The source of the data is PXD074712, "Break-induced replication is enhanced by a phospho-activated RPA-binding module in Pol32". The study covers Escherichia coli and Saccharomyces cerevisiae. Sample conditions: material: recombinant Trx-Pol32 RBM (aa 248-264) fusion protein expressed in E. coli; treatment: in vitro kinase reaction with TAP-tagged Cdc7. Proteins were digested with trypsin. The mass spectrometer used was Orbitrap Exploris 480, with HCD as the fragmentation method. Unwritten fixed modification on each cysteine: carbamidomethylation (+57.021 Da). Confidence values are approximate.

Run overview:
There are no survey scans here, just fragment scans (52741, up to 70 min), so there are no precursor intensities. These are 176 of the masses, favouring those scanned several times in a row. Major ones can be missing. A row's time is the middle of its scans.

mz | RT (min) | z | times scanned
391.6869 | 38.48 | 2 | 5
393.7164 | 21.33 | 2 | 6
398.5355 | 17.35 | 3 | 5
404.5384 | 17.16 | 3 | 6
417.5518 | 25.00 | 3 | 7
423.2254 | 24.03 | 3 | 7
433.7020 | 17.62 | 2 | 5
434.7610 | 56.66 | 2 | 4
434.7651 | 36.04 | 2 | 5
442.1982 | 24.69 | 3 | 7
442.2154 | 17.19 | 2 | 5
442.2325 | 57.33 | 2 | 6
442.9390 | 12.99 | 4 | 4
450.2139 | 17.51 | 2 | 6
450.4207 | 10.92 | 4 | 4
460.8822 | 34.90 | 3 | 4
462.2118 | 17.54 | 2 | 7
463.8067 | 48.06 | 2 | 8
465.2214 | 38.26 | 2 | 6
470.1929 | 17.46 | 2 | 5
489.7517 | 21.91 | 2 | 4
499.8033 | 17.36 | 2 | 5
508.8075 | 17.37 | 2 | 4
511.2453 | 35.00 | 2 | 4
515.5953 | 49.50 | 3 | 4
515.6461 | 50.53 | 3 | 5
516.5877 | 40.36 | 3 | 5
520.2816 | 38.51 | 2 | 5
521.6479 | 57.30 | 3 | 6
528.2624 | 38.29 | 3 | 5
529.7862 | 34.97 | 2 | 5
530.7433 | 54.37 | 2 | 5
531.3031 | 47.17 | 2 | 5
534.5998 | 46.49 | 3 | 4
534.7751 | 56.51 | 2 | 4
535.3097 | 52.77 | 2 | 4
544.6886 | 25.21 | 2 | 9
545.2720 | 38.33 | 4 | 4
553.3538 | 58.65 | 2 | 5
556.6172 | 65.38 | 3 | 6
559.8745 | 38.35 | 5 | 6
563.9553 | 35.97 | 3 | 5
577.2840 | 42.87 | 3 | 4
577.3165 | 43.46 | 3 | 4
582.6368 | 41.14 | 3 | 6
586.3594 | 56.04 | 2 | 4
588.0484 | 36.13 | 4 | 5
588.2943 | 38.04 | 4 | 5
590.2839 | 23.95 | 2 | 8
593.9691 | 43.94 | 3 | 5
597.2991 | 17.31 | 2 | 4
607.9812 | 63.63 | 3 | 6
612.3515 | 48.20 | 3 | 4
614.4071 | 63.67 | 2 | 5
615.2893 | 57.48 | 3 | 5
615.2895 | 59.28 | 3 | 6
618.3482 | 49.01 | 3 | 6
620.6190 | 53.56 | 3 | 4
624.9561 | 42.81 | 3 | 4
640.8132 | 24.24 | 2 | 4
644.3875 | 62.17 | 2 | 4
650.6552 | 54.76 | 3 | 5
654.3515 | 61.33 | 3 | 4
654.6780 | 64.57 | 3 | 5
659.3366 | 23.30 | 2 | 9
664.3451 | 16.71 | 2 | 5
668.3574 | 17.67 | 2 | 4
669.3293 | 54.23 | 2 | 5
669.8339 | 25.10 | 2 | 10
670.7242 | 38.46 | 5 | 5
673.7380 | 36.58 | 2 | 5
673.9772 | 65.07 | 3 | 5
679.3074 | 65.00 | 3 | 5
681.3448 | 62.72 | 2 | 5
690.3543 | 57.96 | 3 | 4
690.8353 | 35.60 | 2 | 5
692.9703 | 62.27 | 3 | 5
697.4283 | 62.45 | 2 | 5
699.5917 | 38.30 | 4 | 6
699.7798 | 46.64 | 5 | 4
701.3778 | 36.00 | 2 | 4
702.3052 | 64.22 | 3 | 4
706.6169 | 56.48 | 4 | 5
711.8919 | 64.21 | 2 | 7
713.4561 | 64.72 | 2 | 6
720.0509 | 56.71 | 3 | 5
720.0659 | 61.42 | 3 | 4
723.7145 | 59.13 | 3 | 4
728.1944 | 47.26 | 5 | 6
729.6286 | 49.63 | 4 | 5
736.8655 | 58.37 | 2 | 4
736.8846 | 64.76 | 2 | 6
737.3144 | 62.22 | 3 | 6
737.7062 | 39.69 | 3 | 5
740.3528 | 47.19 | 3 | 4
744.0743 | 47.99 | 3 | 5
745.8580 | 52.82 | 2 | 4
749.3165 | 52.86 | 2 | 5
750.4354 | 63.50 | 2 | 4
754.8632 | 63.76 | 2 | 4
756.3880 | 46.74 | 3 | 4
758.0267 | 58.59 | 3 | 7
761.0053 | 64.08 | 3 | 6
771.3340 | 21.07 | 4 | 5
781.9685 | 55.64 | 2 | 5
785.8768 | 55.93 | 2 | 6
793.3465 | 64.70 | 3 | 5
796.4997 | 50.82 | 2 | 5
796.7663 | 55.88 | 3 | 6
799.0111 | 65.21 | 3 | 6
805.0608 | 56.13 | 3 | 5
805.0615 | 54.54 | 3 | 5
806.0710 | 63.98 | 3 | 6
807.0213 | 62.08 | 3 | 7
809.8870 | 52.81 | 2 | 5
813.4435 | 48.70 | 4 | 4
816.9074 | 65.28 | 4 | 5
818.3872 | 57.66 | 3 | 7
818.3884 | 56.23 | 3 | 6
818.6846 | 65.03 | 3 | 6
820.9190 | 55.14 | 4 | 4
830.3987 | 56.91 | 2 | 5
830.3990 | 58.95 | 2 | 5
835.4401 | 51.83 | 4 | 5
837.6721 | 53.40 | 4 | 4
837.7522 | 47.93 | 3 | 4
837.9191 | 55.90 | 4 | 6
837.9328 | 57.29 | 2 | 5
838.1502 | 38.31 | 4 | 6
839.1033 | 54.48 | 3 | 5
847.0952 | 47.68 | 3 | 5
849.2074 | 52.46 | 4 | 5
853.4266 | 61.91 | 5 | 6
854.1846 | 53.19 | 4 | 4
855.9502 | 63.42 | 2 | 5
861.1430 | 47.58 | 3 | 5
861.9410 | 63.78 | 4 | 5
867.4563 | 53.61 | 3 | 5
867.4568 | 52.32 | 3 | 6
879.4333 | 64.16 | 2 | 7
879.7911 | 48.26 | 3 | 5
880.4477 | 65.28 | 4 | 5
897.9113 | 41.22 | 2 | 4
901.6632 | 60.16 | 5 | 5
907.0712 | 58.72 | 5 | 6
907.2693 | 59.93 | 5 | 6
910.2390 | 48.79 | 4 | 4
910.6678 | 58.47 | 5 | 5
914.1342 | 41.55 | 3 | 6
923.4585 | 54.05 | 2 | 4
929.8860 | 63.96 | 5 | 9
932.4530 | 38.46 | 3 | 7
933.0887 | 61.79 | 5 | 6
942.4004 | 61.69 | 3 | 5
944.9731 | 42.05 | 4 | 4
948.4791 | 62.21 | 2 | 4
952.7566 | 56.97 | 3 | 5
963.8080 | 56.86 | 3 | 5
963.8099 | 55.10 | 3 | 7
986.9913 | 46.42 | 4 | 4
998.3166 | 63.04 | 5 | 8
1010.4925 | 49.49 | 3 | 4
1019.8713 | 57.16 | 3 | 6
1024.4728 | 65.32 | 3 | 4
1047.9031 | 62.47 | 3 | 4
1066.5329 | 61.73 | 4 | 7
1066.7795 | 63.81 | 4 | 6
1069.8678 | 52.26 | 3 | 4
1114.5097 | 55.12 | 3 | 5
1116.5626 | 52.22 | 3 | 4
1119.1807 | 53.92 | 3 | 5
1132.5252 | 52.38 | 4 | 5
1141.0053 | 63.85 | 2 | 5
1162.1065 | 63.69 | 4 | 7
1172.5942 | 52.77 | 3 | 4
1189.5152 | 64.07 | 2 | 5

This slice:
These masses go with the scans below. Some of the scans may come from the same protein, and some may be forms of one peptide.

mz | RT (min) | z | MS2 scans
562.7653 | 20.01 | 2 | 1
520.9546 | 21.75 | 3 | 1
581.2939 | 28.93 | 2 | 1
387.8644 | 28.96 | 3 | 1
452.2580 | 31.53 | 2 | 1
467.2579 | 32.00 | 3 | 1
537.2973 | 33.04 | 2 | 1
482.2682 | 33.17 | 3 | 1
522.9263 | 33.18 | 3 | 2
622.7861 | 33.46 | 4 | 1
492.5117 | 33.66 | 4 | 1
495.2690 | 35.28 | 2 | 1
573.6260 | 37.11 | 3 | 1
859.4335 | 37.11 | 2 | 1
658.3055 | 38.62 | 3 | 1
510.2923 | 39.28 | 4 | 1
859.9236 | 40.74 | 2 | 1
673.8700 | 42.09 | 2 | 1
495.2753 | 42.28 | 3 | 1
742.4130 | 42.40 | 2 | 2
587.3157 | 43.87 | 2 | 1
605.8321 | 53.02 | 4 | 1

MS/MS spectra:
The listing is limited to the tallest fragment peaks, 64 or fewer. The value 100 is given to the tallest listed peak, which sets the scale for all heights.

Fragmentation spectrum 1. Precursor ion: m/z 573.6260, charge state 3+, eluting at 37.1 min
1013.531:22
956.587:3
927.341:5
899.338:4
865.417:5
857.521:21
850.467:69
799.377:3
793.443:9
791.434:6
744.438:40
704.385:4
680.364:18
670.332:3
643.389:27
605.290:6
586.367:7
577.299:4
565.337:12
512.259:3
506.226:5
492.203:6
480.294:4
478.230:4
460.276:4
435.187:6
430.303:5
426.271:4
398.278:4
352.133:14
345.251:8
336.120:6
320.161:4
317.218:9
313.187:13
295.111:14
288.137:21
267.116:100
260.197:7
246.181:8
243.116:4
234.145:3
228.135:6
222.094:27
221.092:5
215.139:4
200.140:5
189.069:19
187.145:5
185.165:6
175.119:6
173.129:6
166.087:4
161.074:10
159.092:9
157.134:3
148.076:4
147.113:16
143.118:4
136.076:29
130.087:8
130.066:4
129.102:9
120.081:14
Match: TLHFNGEQSMIEALK selected as M+1, 0.90
Peaks accounted for: 120.08 -> Imm-F; 129.10 -> y1-H2O; 130.09 -> y1-NH3; 147.11 -> y1; 187.15 -> a2; 215.14 -> b2; 260.20 -> y2; 460.28 -> y4; 670.33 -> b6; 791.43 -> y7; 799.38 -> b7

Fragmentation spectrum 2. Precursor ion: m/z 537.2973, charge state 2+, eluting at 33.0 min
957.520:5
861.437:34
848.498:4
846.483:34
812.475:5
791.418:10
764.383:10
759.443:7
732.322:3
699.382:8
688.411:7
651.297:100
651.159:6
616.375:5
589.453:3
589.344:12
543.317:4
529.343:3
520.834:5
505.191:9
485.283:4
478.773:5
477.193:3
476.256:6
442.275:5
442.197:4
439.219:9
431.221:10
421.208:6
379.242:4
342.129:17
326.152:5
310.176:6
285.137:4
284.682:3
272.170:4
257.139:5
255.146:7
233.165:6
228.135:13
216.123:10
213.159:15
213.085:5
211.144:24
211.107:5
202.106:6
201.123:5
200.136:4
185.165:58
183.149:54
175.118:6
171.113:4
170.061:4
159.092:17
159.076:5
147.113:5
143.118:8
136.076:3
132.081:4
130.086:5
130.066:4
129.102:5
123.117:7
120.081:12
Match: VIPLPDEYK, 0.99
Peaks accounted for: 129.10 -> y1-H2O; 130.09 -> y1-NH3; 136.08 -> Imm-Y; 147.11 -> y1; 185.17 -> a2; 213.16 -> b2; 310.18 -> y2; 326.15 -> y5^2; 342.13 -> internal PDE; 421.21 -> y3-H2O; 431.22 -> y7^2; 439.22 -> y3; 505.19 -> internal PDEY; 651.30 -> y5; 764.38 -> y6; 861.44 -> y7

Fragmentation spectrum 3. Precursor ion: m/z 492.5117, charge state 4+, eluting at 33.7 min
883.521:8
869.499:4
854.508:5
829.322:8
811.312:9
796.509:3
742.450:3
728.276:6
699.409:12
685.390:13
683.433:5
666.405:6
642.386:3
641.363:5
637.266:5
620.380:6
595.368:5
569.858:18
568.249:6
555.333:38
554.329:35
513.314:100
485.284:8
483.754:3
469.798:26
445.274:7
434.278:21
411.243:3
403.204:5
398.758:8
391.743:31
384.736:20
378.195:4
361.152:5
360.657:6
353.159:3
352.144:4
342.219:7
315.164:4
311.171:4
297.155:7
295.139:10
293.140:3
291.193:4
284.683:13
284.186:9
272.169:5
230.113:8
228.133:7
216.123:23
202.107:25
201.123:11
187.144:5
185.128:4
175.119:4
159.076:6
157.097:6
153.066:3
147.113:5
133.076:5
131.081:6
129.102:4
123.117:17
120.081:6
Match: NTHGTGCTLSAALAALRPR, 0.99
Peaks accounted for: 175.12 -> y1; 230.11 -> internal SAA; 272.17 -> y2; 342.22 -> y6^2; 353.16 -> b3; 398.76 -> y7^2; 411.24 -> y3-NH3; 434.28 -> y8^2; 469.80 -> y9^2; 513.31 -> y10^2; 568.25 -> b6; 569.86 -> y11^2; 595.37 -> y5-NH3; 620.38 -> y12^2; 666.41 -> y6-NH3; 683.43 -> y6; 728.28 -> b7; 796.51 -> y7; 811.31 -> b8-H2O; 829.32 -> b8

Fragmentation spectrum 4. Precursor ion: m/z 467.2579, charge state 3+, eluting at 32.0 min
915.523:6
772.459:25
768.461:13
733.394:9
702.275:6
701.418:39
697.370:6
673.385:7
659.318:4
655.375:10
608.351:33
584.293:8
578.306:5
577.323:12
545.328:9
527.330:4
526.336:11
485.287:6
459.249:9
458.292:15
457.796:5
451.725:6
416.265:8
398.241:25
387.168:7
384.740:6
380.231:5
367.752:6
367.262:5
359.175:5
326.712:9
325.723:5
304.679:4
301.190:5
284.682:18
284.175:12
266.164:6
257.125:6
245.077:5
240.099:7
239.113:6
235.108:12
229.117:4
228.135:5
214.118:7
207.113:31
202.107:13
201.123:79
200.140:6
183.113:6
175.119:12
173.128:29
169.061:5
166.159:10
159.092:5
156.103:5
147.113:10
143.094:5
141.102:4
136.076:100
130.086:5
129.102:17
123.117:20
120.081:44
Match: DIQQFIEKPPGK, 0.99
Peaks accounted for: 120.08 -> Imm-F; 129.10 -> y1-H2O; 130.09 -> y1-NH3; 147.11 -> y1; 201.12 -> a2; 229.12 -> b2; 301.19 -> y3; 380.23 -> y4-H2O; 384.74 -> y7^2; 398.24 -> y4; 526.34 -> y5; 577.32 -> y10-H2O^2; 655.38 -> y6; 768.46 -> y7; 915.52 -> y8

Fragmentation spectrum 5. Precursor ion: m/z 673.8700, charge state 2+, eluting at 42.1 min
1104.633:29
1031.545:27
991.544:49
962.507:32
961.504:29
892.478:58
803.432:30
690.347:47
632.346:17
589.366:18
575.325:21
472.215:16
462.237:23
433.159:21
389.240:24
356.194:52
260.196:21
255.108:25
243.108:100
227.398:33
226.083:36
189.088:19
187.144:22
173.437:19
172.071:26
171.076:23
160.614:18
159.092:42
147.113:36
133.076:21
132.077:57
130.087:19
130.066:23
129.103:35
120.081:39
Match: NQLVTMASIIEK, 0.98
Peaks accounted for: 129.10 -> y1-H2O; 130.09 -> y1-NH3; 147.11 -> y1; 226.08 -> b2-NH3; 243.11 -> b2; 356.19 -> b3; 389.24 -> y3; 892.48 -> y8; 991.54 -> y9; 1104.63 -> y10

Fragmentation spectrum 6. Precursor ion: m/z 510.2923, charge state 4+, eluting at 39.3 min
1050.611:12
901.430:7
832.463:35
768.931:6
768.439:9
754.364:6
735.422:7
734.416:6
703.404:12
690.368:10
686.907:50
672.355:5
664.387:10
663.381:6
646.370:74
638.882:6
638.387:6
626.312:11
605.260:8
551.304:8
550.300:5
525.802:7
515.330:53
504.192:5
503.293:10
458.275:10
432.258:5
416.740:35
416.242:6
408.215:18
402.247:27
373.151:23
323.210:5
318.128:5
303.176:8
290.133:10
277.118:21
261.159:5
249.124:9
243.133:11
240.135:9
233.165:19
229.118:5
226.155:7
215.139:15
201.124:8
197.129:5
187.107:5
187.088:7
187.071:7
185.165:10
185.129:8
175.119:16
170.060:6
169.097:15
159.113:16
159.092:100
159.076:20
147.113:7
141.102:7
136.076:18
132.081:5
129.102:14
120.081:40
Match: IFEIYPPKPLHSIALGSR, 0.99
Peaks accounted for: 120.08 -> Imm-F; 136.08 -> Imm-Y; 175.12 -> y1; 233.17 -> a2; 261.16 -> b2; 323.21 -> internal PPK; 432.26 -> y4; 458.28 -> y13^3; 503.29 -> b4; 525.80 -> y10^2; 638.39 -> y12^2; 686.91 -> y13^2; 703.40 -> y7; 768.44 -> b13^2; 1050.61 -> y10
Further peaks fit a co-eluting peptide: DAWMIVQR [z=2] - 187.07 -> b2; 303.18 -> y2; 373.15 -> b3; 402.25 -> y3; 504.19 -> b4; 515.33 -> y4; 646.37 -> y5

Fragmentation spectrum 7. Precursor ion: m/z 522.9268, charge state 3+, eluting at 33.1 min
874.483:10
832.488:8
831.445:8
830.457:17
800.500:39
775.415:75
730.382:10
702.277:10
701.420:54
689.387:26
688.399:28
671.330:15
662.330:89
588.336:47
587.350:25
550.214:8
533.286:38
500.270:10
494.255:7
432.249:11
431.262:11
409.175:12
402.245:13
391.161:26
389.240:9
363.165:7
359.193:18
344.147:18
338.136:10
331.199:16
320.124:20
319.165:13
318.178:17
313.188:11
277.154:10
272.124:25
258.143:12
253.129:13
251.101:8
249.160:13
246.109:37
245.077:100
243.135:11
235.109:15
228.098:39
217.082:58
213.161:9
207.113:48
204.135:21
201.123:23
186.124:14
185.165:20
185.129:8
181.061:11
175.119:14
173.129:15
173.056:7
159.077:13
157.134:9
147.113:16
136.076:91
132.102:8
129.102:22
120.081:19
Match: AYEDAETVTGVINGK, 0.99
Peaks accounted for: 129.10 -> y1-H2O; 136.08 -> Imm-Y; 147.11 -> y1; 186.12 -> y2-H2O; 204.14 -> y2; 207.11 -> a2; 235.11 -> b2; 258.14 -> internal VTG; 318.18 -> y3; 359.19 -> internal TVTG; 431.26 -> y4; 550.21 -> b5; 587.35 -> y6; 688.40 -> y7
Further peaks fit a co-eluting peptide: GDVLEMNIR [z=2] - 173.06 -> b2; 175.12 -> y1; 272.12 -> b3; 402.25 -> y3; 533.29 -> y4; 662.33 -> y5; 775.42 -> y6; 874.48 -> y7

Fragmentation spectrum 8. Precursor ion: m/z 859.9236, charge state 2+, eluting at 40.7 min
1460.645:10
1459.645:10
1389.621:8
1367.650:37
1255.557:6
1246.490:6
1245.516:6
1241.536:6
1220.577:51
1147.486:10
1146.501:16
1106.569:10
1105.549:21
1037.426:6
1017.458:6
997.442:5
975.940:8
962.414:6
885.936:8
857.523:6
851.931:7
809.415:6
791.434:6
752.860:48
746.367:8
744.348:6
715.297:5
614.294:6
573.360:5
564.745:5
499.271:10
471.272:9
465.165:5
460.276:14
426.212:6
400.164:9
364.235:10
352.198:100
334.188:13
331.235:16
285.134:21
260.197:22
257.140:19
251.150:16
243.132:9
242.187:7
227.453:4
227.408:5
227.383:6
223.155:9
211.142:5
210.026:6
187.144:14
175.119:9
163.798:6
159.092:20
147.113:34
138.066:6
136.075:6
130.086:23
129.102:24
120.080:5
Match: TLHFN(+0.98)GEQSMIEALK, 0.99
Peaks accounted for: 120.08 -> Imm-F; 129.10 -> y1-H2O; 130.09 -> y1-NH3; 147.11 -> y1; 187.14 -> a2; 223.16 -> internal LH-CO; 242.19 -> y2-H2O; 243.13 -> internal IE; 251.15 -> internal LH; 257.14 -> internal HF-CO; 260.20 -> y2; 285.13 -> internal HF; 331.24 -> y3; 334.19 -> b3-H2O; 352.20 -> b3; 400.16 -> internal HFN(+0.98); 460.28 -> y4; 471.27 -> a4; 499.27 -> b4; 564.75 -> b10-H2O^2; 573.36 -> y5; 614.29 -> b5; 744.35 -> y13-NH3^2; 752.86 -> y13^2; 791.43 -> y7; 997.44 -> b9-H2O; 1105.55 -> y10; 1220.58 -> y11; 1367.65 -> y12; 1459.65 -> b13; 1460.65 -> b13 M+1

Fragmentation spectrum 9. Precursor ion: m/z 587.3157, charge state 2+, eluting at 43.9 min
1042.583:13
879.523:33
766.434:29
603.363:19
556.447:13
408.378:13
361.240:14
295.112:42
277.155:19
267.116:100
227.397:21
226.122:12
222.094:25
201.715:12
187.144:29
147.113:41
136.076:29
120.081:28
Match: MYLYIETLK, 0.99
Peaks accounted for: 136.08 -> Imm-Y; 147.11 -> y1; 267.12 -> a2; 277.16 -> internal YL; 295.11 -> b2; 361.24 -> y3; 603.36 -> y5; 766.43 -> y6; 879.52 -> y7; 1042.58 -> y8

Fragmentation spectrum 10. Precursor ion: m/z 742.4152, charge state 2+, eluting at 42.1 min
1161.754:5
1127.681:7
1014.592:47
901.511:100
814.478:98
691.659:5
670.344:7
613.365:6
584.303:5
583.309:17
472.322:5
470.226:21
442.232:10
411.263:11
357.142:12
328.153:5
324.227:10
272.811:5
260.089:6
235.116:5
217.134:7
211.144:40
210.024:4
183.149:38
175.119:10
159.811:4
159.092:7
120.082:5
Match: SGDPLLSPSAVATLR, 0.90
Peaks accounted for: 175.12 -> y1; 183.15 -> internal PL-CO; 211.14 -> internal PL; 260.09 -> b3; 324.23 -> internal PLL; 357.14 -> b4; 411.26 -> internal PLLS; 442.23 -> a5; 470.23 -> b5; 583.31 -> b6; 613.37 -> y6-NH3; 670.34 -> b7; 814.48 -> y8; 901.51 -> y9; 1014.59 -> y10; 1127.68 -> y11

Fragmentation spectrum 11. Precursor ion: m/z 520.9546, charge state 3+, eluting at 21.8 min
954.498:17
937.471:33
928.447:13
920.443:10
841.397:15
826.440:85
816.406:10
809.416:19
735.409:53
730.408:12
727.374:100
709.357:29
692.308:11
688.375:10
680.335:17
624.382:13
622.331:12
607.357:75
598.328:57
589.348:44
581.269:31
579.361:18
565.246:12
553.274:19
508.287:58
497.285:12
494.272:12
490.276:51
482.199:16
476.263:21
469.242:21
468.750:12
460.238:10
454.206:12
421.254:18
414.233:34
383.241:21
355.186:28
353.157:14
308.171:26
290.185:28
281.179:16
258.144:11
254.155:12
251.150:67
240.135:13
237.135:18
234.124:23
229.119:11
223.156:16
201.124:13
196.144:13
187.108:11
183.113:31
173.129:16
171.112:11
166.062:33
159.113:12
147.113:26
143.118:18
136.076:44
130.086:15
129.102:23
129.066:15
Match: LHGLSVQVETNHVK, 0.99
Peaks accounted for: 129.10 -> y1-H2O; 130.09 -> y1-NH3; 143.12 -> internal GL-CO; 147.11 -> y1; 159.11 -> internal SV-CO; 171.11 -> internal GL; 173.13 -> internal LS-CO; 183.11 -> internal LS-H2O; 187.11 -> internal SV; 201.12 -> internal LS; 223.16 -> a2; 229.12 -> internal VE; 237.14 -> internal HV; 240.14 -> internal GLS-H2O; 251.15 -> b2; 258.14 -> internal GLS; 308.17 -> b3; 353.16 -> internal TNH; 355.19 -> y6-H2O^2; 383.24 -> y3; 414.23 -> internal SVQV; 421.25 -> b4; 468.75 -> y8-H2O^2; 469.24 -> y8-NH3^2; 482.20 -> internal ETNH; 490.28 -> b5-H2O; 497.29 -> y4; 508.29 -> b5; 579.36 -> a6; 589.35 -> b6-H2O; 598.33 -> y5; 607.36 -> b6; 709.36 -> y6-H2O; 727.37 -> y6; 735.41 -> b7; 809.42 -> y7-NH3; 826.44 -> y7; 937.47 -> y8-NH3; 954.50 -> y8

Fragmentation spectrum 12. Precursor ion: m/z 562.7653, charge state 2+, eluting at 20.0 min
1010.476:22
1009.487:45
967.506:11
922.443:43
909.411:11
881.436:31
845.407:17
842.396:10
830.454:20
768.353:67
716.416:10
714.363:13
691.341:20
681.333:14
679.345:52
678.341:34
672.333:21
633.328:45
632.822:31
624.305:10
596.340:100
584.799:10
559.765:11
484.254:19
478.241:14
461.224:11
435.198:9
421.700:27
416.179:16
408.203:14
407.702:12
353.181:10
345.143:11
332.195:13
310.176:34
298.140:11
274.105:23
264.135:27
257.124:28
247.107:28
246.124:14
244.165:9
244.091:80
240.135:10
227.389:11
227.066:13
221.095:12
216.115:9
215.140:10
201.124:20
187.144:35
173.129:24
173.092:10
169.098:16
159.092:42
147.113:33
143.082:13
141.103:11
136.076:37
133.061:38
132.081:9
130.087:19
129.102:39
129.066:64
Match: DQISGYEGGAK, 0.99
Peaks accounted for: 129.10 -> y1-H2O; 130.09 -> y1-NH3; 136.08 -> Imm-Y; 147.11 -> y1; 201.12 -> y2-NH3; 227.07 -> b2-NH3; 244.09 -> b2; 332.20 -> y4; 624.31 -> y6; 681.33 -> y7; 768.35 -> y8; 881.44 -> y9; 1009.49 -> y10

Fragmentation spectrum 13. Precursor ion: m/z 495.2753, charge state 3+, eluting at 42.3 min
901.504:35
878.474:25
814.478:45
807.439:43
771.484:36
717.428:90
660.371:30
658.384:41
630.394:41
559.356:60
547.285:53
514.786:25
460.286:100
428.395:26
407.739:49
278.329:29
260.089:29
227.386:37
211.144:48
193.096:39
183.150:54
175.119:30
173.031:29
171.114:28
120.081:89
The same neutral mass as scan 10, at another charge and at about the same time. Recurring here: that scan's b3, y1, y8 and y9.
Match: SGDPLLSPSAVATLR, 0.99
Peaks accounted for: 171.11 -> internal AV; 175.12 -> y1; 183.15 -> internal PL-CO; 211.14 -> internal PL; 260.09 -> b3; 407.74 -> y8^2; 460.29 -> y4; 559.36 -> y5; 630.39 -> y6; 717.43 -> y7; 814.48 -> y8; 901.50 -> y9

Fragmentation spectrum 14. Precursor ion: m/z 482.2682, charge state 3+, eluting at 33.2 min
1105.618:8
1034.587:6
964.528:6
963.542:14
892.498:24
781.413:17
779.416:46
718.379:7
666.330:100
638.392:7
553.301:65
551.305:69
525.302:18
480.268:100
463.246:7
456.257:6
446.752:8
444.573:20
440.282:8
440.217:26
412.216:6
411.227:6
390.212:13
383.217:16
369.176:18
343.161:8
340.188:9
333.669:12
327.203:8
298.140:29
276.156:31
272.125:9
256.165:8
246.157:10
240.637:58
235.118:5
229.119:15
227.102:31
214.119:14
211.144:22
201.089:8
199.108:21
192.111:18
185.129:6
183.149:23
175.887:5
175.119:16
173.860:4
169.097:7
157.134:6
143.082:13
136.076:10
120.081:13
Match: LPEAAALLDAPHAR, 0.99
Peaks accounted for: 143.08 -> internal AA; 157.13 -> internal AL-CO; 169.10 -> internal AP; 175.12 -> y1; 183.15 -> a2; 185.13 -> internal AL; 192.11 -> y3^2; 199.11 -> internal PE-CO; 201.09 -> internal EA; 211.14 -> b2; 214.12 -> internal AAA; 227.10 -> internal PE; 229.12 -> internal LD; 235.12 -> internal PH; 240.64 -> y4^2; 246.16 -> y2; 256.17 -> internal AAL; 272.13 -> internal EAA; 276.16 -> y5^2; 298.14 -> internal PEA; 327.20 -> internal AAAL; 333.67 -> y6^2; 340.19 -> b3; 343.16 -> internal EAAA; 369.18 -> internal PEAA; 383.22 -> y3; 390.21 -> y7^2; 411.23 -> b4; 440.22 -> internal PEAAA; 444.57 -> y13^3; 446.75 -> y8^2; 463.25 -> y4-NH3; 480.27 -> y4; 525.30 -> a6; 551.31 -> y5; 553.30 -> b6; 666.33 -> y6; 779.42 -> y7; 892.50 -> y8; 963.54 -> y9; 1034.59 -> y10; 1105.62 -> y11

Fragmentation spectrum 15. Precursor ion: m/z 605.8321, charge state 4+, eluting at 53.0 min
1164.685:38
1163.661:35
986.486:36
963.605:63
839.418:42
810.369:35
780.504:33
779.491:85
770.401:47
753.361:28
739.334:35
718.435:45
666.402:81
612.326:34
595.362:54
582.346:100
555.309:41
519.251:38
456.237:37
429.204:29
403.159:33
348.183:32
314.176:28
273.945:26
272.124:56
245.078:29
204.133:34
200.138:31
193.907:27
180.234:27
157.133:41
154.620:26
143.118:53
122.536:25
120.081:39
Match: RPMAVGTGSESAIAEALLAHLGLR, 0.90
Peaks accounted for: 272.12 -> internal AEA; 348.18 -> b7-H2O^2; 456.24 -> b4; 555.31 -> b5; 582.35 -> y11^2; 595.36 -> y5; 612.33 -> b6; 666.40 -> y6; 753.36 -> b8-NH3; 770.40 -> b8; 779.49 -> y7; 839.42 -> b9-H2O; 963.61 -> y9; 986.49 -> b10

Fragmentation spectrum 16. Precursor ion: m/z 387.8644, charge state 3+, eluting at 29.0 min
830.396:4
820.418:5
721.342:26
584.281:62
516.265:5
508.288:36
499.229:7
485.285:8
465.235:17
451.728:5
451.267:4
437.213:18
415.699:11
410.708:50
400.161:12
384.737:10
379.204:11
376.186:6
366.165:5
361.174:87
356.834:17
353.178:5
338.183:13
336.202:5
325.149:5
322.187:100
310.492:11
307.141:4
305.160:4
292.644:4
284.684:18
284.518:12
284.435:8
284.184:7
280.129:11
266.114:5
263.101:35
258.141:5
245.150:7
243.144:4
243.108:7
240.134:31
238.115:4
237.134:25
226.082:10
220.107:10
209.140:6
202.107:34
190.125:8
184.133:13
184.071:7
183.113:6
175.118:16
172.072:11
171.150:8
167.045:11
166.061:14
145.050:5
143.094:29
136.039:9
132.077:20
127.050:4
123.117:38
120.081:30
Match: NQVVHFDFR, 0.99
Peaks accounted for: 120.08 -> Imm-F; 175.12 -> y1; 209.14 -> internal VH-CO; 226.08 -> b2-NH3; 237.13 -> internal VH; 243.11 -> b2; 263.10 -> internal FD; 292.64 -> y4^2; 305.16 -> y2-NH3; 322.19 -> y2; 325.15 -> b3-NH3; 336.20 -> internal VVH; 361.17 -> y5^2; 400.16 -> internal HFD; 410.71 -> y6^2; 437.21 -> y3; 451.73 -> y7-NH3^2; 499.23 -> internal VHFD; 584.28 -> y4; 721.34 -> y5

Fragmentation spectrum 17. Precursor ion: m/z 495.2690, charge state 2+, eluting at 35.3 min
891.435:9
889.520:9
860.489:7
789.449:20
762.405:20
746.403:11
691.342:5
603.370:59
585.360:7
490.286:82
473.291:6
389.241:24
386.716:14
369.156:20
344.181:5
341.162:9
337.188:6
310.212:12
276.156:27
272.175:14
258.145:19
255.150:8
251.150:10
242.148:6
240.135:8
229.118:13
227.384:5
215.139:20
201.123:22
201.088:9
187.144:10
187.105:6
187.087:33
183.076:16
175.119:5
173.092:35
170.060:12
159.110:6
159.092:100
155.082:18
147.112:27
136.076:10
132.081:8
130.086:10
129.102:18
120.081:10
Match: EAWITLEK, 0.99
Peaks accounted for: 129.10 -> y1-H2O; 130.09 -> y1-NH3; 147.11 -> y1; 159.09 -> Imm-W; 173.09 -> a2; 183.08 -> b2-H2O; 187.14 -> internal IT-CO; 201.09 -> b2; 215.14 -> internal IT; 258.15 -> y2-H2O; 276.16 -> y2; 344.18 -> internal TLE; 369.16 -> b3-H2O; 386.72 -> y6-NH3^2; 389.24 -> y3; 490.29 -> y4; 585.36 -> y5-H2O; 603.37 -> y5; 789.45 -> y6; 860.49 -> y7

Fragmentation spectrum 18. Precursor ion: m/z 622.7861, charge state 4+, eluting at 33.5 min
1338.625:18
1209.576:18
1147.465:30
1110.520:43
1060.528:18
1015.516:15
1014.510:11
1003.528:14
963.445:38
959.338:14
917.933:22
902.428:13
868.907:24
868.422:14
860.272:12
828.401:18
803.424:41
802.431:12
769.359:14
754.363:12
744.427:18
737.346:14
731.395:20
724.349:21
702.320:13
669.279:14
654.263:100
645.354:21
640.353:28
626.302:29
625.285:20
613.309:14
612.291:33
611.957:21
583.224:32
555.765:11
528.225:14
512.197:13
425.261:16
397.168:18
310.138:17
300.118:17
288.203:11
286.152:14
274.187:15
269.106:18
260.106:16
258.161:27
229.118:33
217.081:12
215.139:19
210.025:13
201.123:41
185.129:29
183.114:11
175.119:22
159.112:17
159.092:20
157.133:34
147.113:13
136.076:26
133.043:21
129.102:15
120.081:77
Match: MHQDAAPPDSVEVFCYSQHLR selected as M+1, 0.99
Peaks accounted for: 120.08 -> Imm-F; 133.04 -> Imm-C(cam); 136.08 -> Imm-Y; 175.12 -> y1; 201.12 -> internal VE-CO; 229.12 -> internal VE; 269.11 -> b2; 288.20 -> y2; 300.12 -> internal PDS; 310.14 -> internal PPD; 397.17 -> b3; 425.26 -> y3; 512.20 -> b4; 555.77 -> y8^2; 583.22 -> b5; 611.96 -> y15^3; 612.29 -> y15^3 M+1; 625.29 -> internal PPDSVE; 640.35 -> y5; 654.26 -> b6; 803.42 -> y6; 868.91 -> y14^2; 963.45 -> y7; 1110.52 -> y8; 1209.58 -> y9; 1338.63 -> y10

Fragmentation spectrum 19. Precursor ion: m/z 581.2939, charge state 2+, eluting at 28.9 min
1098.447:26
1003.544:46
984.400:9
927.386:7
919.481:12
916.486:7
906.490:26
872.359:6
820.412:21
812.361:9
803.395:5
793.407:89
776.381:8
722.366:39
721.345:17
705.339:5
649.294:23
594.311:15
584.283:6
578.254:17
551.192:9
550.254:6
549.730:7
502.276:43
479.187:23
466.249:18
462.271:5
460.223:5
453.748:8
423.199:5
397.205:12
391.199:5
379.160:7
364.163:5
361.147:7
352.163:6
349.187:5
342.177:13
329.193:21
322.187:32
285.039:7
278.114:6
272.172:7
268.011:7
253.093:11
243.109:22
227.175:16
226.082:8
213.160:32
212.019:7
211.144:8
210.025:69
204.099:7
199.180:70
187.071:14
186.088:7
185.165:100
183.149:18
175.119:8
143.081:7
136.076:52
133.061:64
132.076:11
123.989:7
The same neutral mass as scan 16, at another charge and at about the same time. Shared peaks include that scan's b2, y1, y2, y4 and y5.
Match: NQVVHFDFR, 0.90
Peaks accounted for: 175.12 -> y1; 226.08 -> b2-NH3; 243.11 -> b2; 322.19 -> y2; 342.18 -> b3; 584.28 -> y4; 721.35 -> y5; 820.41 -> y6; 919.48 -> y7

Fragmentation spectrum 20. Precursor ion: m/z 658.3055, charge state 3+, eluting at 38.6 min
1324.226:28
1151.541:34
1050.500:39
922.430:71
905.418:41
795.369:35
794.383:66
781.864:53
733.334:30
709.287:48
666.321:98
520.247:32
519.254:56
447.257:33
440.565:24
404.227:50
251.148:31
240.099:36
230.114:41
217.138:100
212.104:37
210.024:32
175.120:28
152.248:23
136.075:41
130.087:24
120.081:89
Match: MLDEGYITQQQFDQTR, 0.99
Peaks accounted for: 120.08 -> Imm-F; 136.08 -> Imm-Y; 175.12 -> y1; 212.10 -> internal TQ-H2O; 217.14 -> a2; 230.11 -> internal TQ; 404.23 -> y3; 519.25 -> y4; 666.32 -> y5; 709.29 -> b6; 794.38 -> y6; 905.42 -> b8-H2O; 922.43 -> y7; 1050.50 -> y8; 1151.54 -> y9

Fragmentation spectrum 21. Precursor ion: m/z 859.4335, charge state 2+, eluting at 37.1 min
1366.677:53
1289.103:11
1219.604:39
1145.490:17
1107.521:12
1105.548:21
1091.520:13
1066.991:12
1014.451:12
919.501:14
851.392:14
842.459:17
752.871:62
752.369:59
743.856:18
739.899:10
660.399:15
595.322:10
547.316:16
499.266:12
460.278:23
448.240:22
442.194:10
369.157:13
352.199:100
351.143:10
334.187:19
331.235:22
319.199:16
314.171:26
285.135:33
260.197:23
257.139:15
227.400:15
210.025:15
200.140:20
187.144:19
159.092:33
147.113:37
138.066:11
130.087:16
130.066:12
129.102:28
Compared with scan 8, the neutral mass is about 0.98 Da lighter. The peaks in common include scan 8's b3, b4, y1, y2, y3, y4 and y10. Moved by the same mass, divided by the ion's charge: that scan's y11 to 1219.60, y12 to 1366.68, y13^2 to 752.37.
Match: TLHFNGEQSMIEALK, 0.99
Peaks accounted for: 129.10 -> y1-H2O; 130.09 -> y1-NH3; 147.11 -> y1; 187.14 -> a2; 257.14 -> internal HF-CO; 260.20 -> y2; 285.14 -> internal HF; 314.17 -> internal IEA; 331.24 -> y3; 334.19 -> b3-H2O; 352.20 -> b3; 460.28 -> y4; 499.27 -> b4; 743.86 -> y13-NH3^2; 752.37 -> y13^2; 752.87 -> y13^2 M+1; 919.50 -> y8; 1014.45 -> b9; 1105.55 -> y10; 1145.49 -> b10; 1219.60 -> y11; 1366.68 -> y12

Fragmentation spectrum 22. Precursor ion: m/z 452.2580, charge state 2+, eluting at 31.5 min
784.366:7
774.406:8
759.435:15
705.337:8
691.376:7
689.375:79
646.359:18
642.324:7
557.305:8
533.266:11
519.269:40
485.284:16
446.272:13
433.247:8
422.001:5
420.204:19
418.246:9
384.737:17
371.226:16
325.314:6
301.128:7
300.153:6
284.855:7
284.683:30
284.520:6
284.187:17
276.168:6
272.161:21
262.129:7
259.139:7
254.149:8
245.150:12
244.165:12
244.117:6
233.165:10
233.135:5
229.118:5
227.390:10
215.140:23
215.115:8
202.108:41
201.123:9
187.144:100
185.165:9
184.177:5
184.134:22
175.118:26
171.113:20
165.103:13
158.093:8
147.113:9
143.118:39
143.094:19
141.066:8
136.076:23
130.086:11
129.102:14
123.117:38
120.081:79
Match: TLGIVGMGR, 0.80
Peaks accounted for: 158.09 -> y1-NH3; 175.12 -> y1; 187.14 -> a2; 215.12 -> y2-NH3; 215.14 -> b2; 244.17 -> a3; 254.15 -> b3-H2O; 272.16 -> b3; 420.20 -> y4; 519.27 -> y5; 689.38 -> y7

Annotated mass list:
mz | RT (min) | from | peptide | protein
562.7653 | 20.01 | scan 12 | DQISGYEGGAK | mrcA
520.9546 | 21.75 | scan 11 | LHGLSVQVETNHVK | cyaA
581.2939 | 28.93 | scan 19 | NQVVHFDFR | cyaA
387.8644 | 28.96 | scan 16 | NQVVHFDFR | cyaA
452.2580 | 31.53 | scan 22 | TLGIVGMGR (uncertain) | tkrA (or a close relative), if the peptide is right
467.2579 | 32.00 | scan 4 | DIQQFIEKPPGK | yjjU
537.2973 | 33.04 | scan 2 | VIPLPDEYK | rseP
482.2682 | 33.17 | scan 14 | LPEAAALLDAPHAR | thiD
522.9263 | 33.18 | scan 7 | AYEDAETVTGVINGK | rpsA
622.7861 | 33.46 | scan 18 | MHQDAAPPDSVEVFCYSQHLR selected as M+1 | cyaA
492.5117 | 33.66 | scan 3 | NTHGTGCTLSAALAALRPR | thiD
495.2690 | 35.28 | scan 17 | EAWITLEK | rpsA
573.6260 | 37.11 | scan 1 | TLHFNGEQSMIEALK selected as M+1 | cyaA
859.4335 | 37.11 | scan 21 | TLHFNGEQSMIEALK | cyaA
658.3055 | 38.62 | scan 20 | MLDEGYITQQQFDQTR | mrcA
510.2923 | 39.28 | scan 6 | IFEIYPPKPLHSIALGSR | yjjU
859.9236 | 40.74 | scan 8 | TLHFN(+0.98)GEQSMIEALK | cyaA
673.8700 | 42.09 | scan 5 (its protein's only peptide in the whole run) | NQLVTMASIIEK | mltG (rests on one peptide)
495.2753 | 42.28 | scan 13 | SGDPLLSPSAVATLR | thiD
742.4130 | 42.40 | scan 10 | SGDPLLSPSAVATLR | thiD
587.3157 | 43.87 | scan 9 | MYLYIETLK | cyaA
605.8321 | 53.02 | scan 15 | RPMAVGTGSESAIAEALLAHLGLR | yqaB

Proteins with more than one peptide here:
- Scans 1, 8, 9, 11, 16, 18, 19 and 21: 5 peptides of Adenylate cyclase (cyaA, Q8XAP1). These scans cover residues 1-9, 568-576, 607-621, 627-647 and 715-728 of its 848 residues.
- Scans 3, 10, 13 and 14: 3 peptides of Hydroxymethylpyrimidine/phosphomethylpyrimidine kinase (thiD, P76422). These scans cover residues 112-126, 140-153 and 207-225 of its 266 residues.
- Scans 4 and 6: 2 peptides of Uncharacterized protein YjjU (yjjU, P39407). These scans cover residues 248-259 and 262-279 of its 357 residues.
- Scans 7 and 17: 2 peptides of Small ribosomal subunit protein bS1 (rpsA, P0AG69). These scans cover residues 93-115 of its 557 residues.
- Scans 12 and 20: 2 peptides of Penicillin-binding protein 1A (mrcA, P02918). These scans cover residues 229-244 and 761-771 of its 850 residues.